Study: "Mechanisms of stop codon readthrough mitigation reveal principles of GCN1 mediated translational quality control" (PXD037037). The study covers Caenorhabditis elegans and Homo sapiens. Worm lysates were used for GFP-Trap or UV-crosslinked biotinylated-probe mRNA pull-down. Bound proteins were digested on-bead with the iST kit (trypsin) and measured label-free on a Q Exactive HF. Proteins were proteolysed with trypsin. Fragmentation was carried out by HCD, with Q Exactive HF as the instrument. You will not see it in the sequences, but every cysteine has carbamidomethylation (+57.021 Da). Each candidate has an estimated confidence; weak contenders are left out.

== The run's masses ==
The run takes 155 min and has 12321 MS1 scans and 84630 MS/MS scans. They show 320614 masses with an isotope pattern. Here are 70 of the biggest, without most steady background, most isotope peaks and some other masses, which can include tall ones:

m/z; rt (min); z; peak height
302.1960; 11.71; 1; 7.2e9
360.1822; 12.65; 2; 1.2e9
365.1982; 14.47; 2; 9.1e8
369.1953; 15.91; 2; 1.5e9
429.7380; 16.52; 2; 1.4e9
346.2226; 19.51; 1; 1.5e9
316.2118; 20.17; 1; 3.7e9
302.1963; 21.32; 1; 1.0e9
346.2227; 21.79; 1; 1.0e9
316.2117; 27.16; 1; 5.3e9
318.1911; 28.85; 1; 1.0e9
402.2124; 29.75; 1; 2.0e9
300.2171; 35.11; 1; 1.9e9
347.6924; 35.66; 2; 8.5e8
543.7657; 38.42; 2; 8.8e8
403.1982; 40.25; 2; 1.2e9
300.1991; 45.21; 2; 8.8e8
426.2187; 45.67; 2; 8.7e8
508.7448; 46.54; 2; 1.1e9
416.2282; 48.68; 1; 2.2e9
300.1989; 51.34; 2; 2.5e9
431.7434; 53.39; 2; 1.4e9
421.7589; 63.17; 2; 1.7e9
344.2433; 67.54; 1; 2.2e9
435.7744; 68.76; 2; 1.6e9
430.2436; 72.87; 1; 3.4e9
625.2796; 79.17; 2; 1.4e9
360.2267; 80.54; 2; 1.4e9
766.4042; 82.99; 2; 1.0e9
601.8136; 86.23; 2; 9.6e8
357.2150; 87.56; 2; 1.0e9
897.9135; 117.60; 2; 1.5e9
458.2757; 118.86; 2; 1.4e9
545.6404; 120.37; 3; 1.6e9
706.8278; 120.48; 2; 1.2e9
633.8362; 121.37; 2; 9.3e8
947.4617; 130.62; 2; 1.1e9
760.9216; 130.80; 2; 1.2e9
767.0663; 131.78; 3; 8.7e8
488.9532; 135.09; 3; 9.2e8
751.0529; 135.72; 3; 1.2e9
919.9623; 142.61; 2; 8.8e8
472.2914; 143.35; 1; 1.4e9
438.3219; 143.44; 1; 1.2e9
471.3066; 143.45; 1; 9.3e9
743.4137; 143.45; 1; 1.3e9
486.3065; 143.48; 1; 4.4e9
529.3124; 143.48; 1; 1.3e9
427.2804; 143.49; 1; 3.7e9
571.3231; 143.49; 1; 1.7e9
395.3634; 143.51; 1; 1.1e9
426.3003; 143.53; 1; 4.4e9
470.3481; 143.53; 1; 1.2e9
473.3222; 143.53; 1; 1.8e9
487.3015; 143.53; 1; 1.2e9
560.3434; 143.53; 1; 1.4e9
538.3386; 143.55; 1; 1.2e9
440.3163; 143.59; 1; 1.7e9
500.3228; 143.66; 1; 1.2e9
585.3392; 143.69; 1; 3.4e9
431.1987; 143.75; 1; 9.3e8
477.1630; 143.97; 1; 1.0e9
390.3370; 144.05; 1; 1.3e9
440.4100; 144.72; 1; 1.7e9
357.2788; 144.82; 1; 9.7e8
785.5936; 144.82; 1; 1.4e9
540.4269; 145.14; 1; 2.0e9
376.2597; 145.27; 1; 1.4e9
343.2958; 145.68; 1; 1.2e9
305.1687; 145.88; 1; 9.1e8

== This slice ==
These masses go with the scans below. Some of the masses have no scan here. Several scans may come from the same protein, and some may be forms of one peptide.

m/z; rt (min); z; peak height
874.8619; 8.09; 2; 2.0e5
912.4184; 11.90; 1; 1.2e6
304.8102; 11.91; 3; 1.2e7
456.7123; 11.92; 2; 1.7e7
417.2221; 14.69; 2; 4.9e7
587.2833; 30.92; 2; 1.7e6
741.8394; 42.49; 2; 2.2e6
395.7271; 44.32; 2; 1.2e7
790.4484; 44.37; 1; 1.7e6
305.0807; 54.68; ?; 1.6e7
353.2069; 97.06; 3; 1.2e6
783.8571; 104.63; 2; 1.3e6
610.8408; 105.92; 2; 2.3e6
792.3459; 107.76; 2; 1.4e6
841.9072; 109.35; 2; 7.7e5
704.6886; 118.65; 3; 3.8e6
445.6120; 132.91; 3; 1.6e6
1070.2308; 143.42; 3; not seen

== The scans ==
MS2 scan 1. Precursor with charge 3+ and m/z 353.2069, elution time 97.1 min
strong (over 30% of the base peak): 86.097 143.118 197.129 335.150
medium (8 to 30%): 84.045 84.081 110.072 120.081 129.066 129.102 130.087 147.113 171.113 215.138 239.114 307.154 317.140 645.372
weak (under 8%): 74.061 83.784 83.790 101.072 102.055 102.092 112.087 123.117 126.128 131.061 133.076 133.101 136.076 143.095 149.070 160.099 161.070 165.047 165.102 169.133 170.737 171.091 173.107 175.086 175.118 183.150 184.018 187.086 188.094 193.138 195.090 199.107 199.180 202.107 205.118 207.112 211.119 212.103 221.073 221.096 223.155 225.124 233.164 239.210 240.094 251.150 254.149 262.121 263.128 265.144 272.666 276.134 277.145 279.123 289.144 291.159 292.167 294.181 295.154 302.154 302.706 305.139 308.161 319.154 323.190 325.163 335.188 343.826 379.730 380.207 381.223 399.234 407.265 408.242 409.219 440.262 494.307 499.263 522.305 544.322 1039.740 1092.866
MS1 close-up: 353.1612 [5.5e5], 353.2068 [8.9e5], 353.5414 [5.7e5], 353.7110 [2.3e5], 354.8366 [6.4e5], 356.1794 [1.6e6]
Possible identities:
- EIGLTHIFK: near certain, 99%
Matched peaks: 74.061: y1 2+, 84.045: Imm-E-H2O, 84.081: Imm-K-NH3, 86.097: Imm-L/I, 102.055: a1, 110.072: Imm-H, 120.081: Imm-F, 129.102: y1-H2O, 130.087: y1-NH3, 147.113: y1, 215.138: a2, 225.124: b2-H2O, 272.666: y4 2+, 294.181: y2, 323.190: y5 2+, 379.730: y6 2+, 399.234: y7-H2O 2+, 407.265: y3, 408.242: y7 2+, 409.219: internal GLTH, 499.263: internal THIF, 544.322: y4, 645.372: y5

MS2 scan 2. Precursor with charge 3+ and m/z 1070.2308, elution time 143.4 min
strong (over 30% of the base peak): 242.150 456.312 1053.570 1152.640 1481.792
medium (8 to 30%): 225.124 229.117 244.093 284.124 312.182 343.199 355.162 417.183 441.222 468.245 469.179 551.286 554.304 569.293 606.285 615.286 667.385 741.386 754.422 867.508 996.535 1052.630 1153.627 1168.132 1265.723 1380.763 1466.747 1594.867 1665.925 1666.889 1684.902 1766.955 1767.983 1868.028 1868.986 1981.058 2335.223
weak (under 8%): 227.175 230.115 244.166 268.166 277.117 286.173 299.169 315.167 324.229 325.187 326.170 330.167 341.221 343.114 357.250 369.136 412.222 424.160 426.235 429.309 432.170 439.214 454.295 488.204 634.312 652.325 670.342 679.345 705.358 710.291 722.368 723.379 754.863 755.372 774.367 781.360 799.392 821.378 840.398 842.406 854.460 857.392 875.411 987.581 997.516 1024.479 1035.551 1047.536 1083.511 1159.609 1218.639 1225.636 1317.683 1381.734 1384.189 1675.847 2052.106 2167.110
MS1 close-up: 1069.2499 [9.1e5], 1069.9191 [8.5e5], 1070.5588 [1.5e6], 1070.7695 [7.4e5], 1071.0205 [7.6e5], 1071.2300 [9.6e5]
Possible identities:
- IQTTNNTTPADALTTAITDLVGELSLLEHR: near certain, 99%
Matched peaks: 225.124: b2-NH3, 227.175: internal LL, 229.117: internal DL, 230.115: internal QT, 242.150: b2, 284.124: internal PAD, 312.182: y2, 325.187: b3-H2O, 326.170: b3-NH3, 330.167: internal ITD, 343.199: b3, 355.162: internal PADA, 426.235: b4-H2O, 441.222: y3, 468.245: internal PADAL, 554.304: y4, 569.293: internal PADALT, 667.385: y5, 754.422: y6, 755.372: b7-H2O, 857.392: b8-NH3, 867.508: y7, 996.535: y8, 1035.551: y9-H2O, 1053.570: y9, 1152.640: y10, 1159.609: y22-NH3 2+, 1168.132: y22 2+, 1218.639: y23 2+, 1265.723: y11, 1317.683: y25-NH3 2+, 1380.763: y12, 1481.792: y13, 1594.867: y14, 1665.925: y15, 1766.955: y16, 1868.028: y17, 1981.058: y18, 2052.106: y19, 2335.223: y22

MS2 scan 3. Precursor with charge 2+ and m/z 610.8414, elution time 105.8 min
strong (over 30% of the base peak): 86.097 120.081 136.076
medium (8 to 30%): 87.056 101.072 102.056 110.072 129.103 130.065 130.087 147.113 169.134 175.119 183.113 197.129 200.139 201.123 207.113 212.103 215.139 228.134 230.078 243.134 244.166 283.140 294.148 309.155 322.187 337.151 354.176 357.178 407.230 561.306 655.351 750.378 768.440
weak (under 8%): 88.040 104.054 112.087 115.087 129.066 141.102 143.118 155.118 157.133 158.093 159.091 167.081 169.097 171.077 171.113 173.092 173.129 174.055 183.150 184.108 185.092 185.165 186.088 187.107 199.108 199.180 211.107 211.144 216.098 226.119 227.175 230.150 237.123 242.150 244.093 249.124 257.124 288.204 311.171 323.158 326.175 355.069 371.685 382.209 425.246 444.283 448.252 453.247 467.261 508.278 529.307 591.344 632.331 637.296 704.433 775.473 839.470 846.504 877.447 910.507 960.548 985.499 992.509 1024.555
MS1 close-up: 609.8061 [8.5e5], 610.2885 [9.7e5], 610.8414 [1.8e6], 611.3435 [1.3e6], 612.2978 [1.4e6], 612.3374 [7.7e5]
Possible identities:
- VPNAAIFTIM[+15.9949]K: near certain, 99%
Matched peaks: 86.097: Imm-L/I, 87.056: Imm-N, 104.054: Imm-M, 120.081: Imm-F, 129.103: y1-H2O, 130.087: y1-NH3, 147.113: y1, 169.134: a2, 197.129: b2, 230.150: y2-CH4SO, 257.124: internal NAA, 283.140: internal PNA, 294.148: y2, 311.171: b3, 354.176: internal PNAA, 382.209: b4, 407.230: y3, 444.283: y4-CH4SO, 453.247: b5, 467.261: internal PNAAI, 508.278: y4, 529.307: y10-CH4SO 2+, 561.306: y10 2+, 655.351: y5, 704.433: y6-CH4SO, 768.440: y6, 775.473: y7-CH4SO, 839.470: y7, 846.504: y8-CH4SO, 910.507: y8, 960.548: y9-CH4SO, 1024.555: y9

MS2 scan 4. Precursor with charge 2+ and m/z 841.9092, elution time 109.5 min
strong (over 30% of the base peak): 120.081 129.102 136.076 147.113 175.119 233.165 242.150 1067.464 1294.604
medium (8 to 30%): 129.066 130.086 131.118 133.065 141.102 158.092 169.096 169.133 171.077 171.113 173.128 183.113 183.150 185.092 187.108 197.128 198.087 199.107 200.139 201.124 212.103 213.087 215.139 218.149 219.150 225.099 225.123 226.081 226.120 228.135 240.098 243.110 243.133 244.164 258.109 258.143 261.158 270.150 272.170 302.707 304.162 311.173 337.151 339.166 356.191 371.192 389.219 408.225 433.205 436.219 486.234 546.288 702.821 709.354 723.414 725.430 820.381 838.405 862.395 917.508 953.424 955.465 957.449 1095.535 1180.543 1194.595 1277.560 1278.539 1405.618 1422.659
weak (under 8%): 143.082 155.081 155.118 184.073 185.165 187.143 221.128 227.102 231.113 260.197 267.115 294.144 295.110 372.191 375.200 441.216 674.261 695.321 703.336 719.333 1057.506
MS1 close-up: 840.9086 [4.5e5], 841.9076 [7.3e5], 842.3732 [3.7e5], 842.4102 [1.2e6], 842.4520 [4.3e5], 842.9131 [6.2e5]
Possible identities:
- FLQNINDEYLEER: near certain, 99%
Matched peaks: 120.081: Imm-F, 136.076: Imm-Y, 158.092: y1-NH3, 175.119: y1, 200.139: internal NI-CO, 215.139: internal LE-CO, 225.123: internal LE-H2O, 228.135: internal NI, 233.165: a2, 242.150: internal LQ, 243.110: internal QN, 243.133: internal LE, 261.158: b2, 304.162: y2, 356.191: internal LQN, 372.191: b3-NH3, 389.219: b3, 433.205: y3, 486.234: b4-NH3, 546.288: y4, 702.821: y11-H2O 2+, 709.354: y5, 820.381: y6-H2O, 838.405: y6, 953.424: y7, 1067.464: y8, 1180.543: y9, 1277.560: y10-NH3, 1294.604: y10, 1405.618: y11-NH3, 1422.659: y11

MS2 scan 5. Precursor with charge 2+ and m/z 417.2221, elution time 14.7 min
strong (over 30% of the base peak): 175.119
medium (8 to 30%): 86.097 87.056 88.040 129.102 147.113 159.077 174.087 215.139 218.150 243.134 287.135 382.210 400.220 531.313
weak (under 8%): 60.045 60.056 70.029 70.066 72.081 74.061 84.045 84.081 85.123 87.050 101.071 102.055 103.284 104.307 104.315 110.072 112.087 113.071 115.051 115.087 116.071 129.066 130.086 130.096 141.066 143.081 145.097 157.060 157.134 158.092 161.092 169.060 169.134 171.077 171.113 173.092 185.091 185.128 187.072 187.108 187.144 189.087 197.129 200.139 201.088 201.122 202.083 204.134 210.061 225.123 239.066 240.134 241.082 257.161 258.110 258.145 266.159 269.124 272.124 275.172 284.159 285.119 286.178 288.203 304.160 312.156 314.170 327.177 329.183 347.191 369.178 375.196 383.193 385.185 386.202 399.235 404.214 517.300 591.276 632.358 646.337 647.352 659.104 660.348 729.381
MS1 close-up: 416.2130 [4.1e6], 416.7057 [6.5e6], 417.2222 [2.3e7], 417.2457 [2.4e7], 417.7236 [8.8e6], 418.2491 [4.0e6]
Possible identities: none found

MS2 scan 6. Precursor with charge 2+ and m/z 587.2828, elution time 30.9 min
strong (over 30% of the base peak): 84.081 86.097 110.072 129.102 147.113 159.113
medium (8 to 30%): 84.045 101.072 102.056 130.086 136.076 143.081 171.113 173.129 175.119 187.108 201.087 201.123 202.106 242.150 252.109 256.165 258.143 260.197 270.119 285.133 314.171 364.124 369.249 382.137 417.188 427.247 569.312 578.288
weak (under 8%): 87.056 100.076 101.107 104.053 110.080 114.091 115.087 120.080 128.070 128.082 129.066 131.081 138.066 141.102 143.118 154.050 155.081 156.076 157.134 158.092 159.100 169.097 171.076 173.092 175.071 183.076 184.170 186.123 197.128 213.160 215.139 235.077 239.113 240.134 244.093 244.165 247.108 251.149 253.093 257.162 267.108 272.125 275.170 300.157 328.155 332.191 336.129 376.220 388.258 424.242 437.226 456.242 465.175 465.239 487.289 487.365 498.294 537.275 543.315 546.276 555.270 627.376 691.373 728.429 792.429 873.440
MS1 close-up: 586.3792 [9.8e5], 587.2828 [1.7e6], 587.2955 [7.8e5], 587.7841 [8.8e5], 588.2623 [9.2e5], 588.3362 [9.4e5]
Possible identities:
- EDHTLGNM[+15.9949]LK: near certain, 99%
Matched peaks: 84.045: Imm-E-H2O, 84.081: Imm-K-NH3, 86.097: Imm-L/I, 87.056: Imm-N, 101.107: Imm-K, 102.056: a1, 104.053: Imm-M, 110.072: Imm-H, 129.102: y1-H2O, 130.086: y1-NH3, 147.113: y1, 260.197: y2, 364.124: b3-H2O, 382.137: b3, 456.242: y8-H2O 2+, 465.175: b4-H2O, 465.239: y8 2+, 578.288: y5, 691.373: y6, 728.429: y7-CH4SO, 792.429: y7

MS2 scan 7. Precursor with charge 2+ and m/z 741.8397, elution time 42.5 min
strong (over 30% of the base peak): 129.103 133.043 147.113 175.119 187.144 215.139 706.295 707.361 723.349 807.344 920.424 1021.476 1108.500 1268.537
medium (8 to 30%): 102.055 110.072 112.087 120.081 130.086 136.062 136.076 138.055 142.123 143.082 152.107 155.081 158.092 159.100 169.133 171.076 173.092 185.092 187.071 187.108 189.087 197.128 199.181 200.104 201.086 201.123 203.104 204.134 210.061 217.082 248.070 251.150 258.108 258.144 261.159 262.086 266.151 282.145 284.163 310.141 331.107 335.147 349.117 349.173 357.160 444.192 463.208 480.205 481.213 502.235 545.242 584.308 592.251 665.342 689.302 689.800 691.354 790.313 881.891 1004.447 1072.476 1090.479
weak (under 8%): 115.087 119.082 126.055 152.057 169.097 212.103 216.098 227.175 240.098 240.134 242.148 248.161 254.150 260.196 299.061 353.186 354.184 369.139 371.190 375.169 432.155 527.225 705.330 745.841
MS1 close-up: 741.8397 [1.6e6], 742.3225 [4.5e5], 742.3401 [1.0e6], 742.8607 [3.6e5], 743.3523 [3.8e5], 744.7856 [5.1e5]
Possible identities:
- LTCSTITNEQCR: near certain, 99%
Matched peaks: 102.055: Imm-E, 112.087: Imm-R-NH3, 133.043: Imm-C(cam), 158.092: y1-NH3, 171.076: internal ST-H2O, 175.119: y1, 187.144: a2, 189.087: internal ST, 197.128: b2-H2O, 215.139: b2, 216.098: internal TN, 240.098: internal EQ-H2O, 248.070: internal CS, 258.108: internal EQ, 262.086: internal TC, 331.107: internal TCS-H2O, 335.147: y2, 349.117: internal TCS, 357.160: b3-H2O, 375.169: b3, 444.192: b4-H2O, 463.208: y3, 502.235: y8-H2O 2+, 545.242: b5-H2O, 592.251: y4, 706.295: y5, 790.313: y6-NH3, 807.344: y6, 920.424: y7, 1004.447: y8-NH3, 1021.476: y8, 1108.500: y9, 1268.537: y10

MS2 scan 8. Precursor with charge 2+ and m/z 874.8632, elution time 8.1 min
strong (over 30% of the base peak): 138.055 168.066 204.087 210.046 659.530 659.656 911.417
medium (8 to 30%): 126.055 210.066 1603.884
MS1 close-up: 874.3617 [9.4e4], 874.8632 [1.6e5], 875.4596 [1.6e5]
Possible identities: unassigned

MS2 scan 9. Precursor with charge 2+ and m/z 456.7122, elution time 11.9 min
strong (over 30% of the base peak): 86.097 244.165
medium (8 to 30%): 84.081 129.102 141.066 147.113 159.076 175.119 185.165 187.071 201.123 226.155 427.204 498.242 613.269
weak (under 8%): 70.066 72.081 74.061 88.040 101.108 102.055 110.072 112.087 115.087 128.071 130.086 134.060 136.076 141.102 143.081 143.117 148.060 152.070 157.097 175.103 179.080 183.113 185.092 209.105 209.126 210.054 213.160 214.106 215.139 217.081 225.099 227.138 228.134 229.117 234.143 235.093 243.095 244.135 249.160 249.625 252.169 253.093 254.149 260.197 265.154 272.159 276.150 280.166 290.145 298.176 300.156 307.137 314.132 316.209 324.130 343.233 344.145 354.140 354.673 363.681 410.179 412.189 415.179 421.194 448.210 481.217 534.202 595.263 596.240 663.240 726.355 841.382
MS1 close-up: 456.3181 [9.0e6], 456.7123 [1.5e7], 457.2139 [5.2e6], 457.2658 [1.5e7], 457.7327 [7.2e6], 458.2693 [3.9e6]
Possible identities:
- ADLDAHDR: near certain, 99%
Matched peaks: 86.097: Imm-L/I, 88.040: Imm-D, 110.072: Imm-H, 112.087: Imm-R-NH3, 159.076: a2, 175.119: y1, 187.071: b2, 249.625: y4 2+, 272.159: a3, 290.145: y2, 300.156: b3, 307.137: y5 2+, 324.130: internal DAH, 344.145: internal DLD, 354.673: y6-H2O 2+, 363.681: y6 2+, 410.179: y3-NH3, 412.189: y7-H2O 2+, 415.179: b4, 421.194: y7 2+, 427.204: y3, 481.217: y4-NH3, 498.242: y4, 595.263: y5-H2O, 596.240: y5-NH3, 613.269: y5, 726.355: y6, 841.382: y7

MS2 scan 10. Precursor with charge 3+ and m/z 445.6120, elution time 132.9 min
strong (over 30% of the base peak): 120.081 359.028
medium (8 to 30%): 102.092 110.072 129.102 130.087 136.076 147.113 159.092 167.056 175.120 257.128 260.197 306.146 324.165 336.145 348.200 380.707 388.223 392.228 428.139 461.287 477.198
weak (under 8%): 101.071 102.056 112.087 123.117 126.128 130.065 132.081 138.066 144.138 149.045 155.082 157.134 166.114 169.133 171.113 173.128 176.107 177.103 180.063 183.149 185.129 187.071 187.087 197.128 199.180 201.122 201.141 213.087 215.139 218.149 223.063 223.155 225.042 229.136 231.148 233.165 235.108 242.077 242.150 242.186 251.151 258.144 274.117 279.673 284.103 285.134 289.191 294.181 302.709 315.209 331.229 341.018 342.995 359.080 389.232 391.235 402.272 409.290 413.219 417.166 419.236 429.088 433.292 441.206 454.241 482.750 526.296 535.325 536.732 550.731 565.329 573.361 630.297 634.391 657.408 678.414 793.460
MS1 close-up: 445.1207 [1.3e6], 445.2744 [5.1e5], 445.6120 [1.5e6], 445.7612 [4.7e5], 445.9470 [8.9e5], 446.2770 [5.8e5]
Possible identities:
- PLHLPVIYAAIK: near certain, 99%
Matched peaks: 110.072: Imm-H, 129.102: y1-H2O, 130.087: y1-NH3, 136.076: Imm-Y, 147.113: y1, 183.149: a2, 231.148: b4 2+, 242.186: y2-H2O, 260.197: y2, 279.673: b5 2+, 331.229: y3, 348.200: b3, 402.272: y4, 433.292: a4, 461.287: b4, 565.329: y5, 657.408: b6, 678.414: y6

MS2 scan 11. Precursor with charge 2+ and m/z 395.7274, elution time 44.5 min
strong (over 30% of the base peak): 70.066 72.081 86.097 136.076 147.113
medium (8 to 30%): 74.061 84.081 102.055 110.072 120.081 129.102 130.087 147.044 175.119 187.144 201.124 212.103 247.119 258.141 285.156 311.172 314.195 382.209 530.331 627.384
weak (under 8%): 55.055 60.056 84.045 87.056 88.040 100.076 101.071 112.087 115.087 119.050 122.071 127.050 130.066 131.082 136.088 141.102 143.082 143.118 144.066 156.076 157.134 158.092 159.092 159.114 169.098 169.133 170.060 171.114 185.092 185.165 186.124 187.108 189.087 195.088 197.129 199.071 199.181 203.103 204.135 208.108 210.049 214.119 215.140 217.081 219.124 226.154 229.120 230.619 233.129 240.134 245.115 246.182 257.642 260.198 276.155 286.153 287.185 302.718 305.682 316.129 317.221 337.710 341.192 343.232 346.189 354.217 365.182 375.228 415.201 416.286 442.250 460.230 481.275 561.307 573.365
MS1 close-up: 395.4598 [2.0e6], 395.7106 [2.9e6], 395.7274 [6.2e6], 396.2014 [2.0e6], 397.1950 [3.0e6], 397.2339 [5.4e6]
Possible identities:
- YPNVAVK: near certain, 99%
Matched peaks: 70.066: Imm-P, 72.081: Imm-V, 84.081: Imm-K-NH3, 87.056: Imm-N, 129.102: y1-H2O, 130.087: y1-NH3, 136.076: Imm-Y, 147.113: y1, 233.129: a2, 246.182: y2, 285.156: internal NVA, 305.682: y6-NH3 2+, 311.172: internal PNV, 314.195: y6 2+, 317.221: y3, 382.209: internal PNVA, 416.286: y4, 481.275: internal PNVAV, 530.331: y5, 627.384: y6

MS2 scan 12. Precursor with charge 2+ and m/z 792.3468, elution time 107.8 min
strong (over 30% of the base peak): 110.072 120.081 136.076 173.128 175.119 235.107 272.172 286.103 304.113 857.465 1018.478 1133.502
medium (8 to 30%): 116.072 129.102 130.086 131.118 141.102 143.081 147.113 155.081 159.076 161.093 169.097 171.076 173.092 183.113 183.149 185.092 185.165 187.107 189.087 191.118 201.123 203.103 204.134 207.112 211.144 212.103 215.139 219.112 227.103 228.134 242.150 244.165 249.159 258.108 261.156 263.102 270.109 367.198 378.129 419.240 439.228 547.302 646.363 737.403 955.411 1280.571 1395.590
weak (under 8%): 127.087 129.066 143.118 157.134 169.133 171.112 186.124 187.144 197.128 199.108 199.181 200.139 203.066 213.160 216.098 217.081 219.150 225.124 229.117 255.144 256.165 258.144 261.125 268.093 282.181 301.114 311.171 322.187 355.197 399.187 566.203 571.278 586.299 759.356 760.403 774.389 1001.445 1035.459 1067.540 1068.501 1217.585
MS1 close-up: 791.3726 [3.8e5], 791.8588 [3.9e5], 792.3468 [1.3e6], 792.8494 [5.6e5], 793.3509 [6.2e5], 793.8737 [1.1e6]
Possible identities:
- TSDFDCPN[+0.9840]VQFPR: very likely, 90%
Matched peaks: 120.081: Imm-F, 161.093: a2, 171.076: b2-H2O, 175.119: y1, 189.087: b2, 255.144: y2-NH3, 272.172: y2, 286.103: b3-H2O, 304.113: b3, 378.129: internal DFD, 419.240: y3, 547.302: y4, 566.203: b5, 646.363: y5, 1001.445: y8-NH3, 1018.478: y8, 1133.502: y9, 1280.571: y10, 1395.590: y11

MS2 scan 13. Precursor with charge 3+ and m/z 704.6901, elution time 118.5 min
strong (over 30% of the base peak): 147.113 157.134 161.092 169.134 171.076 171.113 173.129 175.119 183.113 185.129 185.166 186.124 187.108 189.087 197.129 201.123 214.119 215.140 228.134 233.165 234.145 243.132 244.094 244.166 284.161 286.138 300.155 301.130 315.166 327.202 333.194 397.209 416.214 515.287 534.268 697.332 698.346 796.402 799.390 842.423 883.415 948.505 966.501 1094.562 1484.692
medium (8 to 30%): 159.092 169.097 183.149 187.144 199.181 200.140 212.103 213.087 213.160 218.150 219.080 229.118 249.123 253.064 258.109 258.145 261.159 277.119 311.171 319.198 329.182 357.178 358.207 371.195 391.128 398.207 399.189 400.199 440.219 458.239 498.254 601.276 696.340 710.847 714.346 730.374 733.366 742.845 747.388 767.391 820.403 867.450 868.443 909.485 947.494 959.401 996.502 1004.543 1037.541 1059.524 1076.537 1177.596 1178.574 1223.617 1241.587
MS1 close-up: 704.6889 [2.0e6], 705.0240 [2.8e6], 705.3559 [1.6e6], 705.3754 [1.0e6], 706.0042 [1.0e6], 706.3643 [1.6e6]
Possible identities:
- TSINVLGDAM[+15.9949]GAGIVYHYSK: near certain, 99%
Matched peaks: 147.113: y1, 161.092: a2, 171.076: b2-H2O, 189.087: b2, 234.145: y2, 244.094: internal GDA, 284.161: b3-H2O, 286.138: internal LGD, 315.166: internal SIN, 327.202: internal INV, 357.178: internal LGDA, 391.128: internal GDAM[+15.9949], 397.209: y3, 398.207: b4-H2O, 399.189: b4-NH3, 400.199: internal VYH, 416.214: b4, 498.254: b5-NH3, 515.287: b5, 534.268: y4, 697.332: y5, 710.847: y14-CH4SO 2+, 742.845: y14 2+, 767.391: y15-CH4SO 2+, 796.402: y6, 799.390: y15 2+, 909.485: y7, 948.505: y8-H2O, 966.501: y8, 1037.541: y9, 1094.562: y10, 1177.596: y11-CH4SO, 1241.587: y11, 1484.692: y14

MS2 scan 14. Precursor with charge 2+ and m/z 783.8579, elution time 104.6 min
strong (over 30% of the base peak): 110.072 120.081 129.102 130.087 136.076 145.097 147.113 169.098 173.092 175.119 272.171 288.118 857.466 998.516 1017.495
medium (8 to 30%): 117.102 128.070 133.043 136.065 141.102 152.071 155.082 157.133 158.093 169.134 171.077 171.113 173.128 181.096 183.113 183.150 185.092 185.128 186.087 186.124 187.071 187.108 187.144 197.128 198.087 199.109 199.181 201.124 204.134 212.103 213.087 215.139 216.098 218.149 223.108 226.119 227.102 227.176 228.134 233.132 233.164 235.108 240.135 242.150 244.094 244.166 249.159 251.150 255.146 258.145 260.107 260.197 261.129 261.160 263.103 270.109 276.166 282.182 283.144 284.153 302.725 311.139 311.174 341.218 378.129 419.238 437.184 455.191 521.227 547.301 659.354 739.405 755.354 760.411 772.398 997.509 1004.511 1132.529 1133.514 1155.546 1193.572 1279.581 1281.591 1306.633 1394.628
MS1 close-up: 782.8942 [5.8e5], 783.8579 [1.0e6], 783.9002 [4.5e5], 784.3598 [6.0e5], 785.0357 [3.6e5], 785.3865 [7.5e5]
Possible identities:
- TADFDCPNVQFPR: near certain, 99%
Matched peaks: 120.081: Imm-F, 133.043: Imm-C(cam), 145.097: a2, 155.082: b2-H2O, 158.093: y1-NH3, 173.092: b2, 175.119: y1, 255.146: y2-NH3, 270.109: b3-H2O, 272.171: y2, 288.118: b3, 311.174: internal PNV, 378.129: internal DFD, 419.238: y3, 547.301: y4, 760.411: y6, 857.466: y7, 1017.495: y8, 1132.529: y9, 1279.581: y10, 1394.628: y11

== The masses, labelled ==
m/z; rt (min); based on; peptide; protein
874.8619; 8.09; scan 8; unknown; -
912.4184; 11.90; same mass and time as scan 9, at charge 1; ADLDAHDR; glt-1
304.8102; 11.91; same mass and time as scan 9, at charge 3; ADLDAHDR; glt-1
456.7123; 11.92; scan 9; ADLDAHDR; glt-1
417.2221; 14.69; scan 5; unknown; -
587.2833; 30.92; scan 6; EDHTLGNM[+15.9949]LK; rpb-11
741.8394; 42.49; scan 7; LTCSTITNEQCR; phat-7
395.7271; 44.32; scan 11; YPNVAVK; C04H5.7
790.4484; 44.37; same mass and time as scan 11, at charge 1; YPNVAVK; C04H5.7
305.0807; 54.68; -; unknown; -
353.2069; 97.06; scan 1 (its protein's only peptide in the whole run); EIGLTHIFK; bath-9 (rests on one peptide)
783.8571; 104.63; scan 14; TADFDCPNVQFPR; a variant or close relative of phat-7
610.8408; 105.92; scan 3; VPNAAIFTIM[+15.9949]K; rpb-11
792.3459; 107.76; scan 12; TSDFDCPN[+0.9840]VQFPR; phat-7
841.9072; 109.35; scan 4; FLQNINDEYLEER; C29F7.2
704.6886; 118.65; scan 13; TSINVLGDAM[+15.9949]GAGIVYHYSK; glt-1
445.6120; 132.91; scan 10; PLHLPVIYAAIK; C29F7.2
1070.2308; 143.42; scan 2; IQTTNNTTPADALTTAITDLVGELSLLEHR; rpb-11

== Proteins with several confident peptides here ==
- Scans 2, 3 and 6: 3 peptides of Probable DNA-directed RNA polymerase II subunit RPB11 (rpb-11, Q9XVH6). These scans cover residues 26-46 and 74-103 of its 122 residues.
- Scans 4 and 10: 2 peptides of CHK kinase-like domain-containing protein (C29F7.2, O17621). These scans cover residues 121-132 and 235-247 of its 394 residues.
- Scans 7, 12 and 14: 3 peptides of ShKT domain-containing protein (phat-7, O16226) or of its close relatives.
- Scans 9 and 13: 2 peptides of Excitatory amino acid transporter (glt-1, Q10901). These scans cover residues 442-469 of its 503 residues.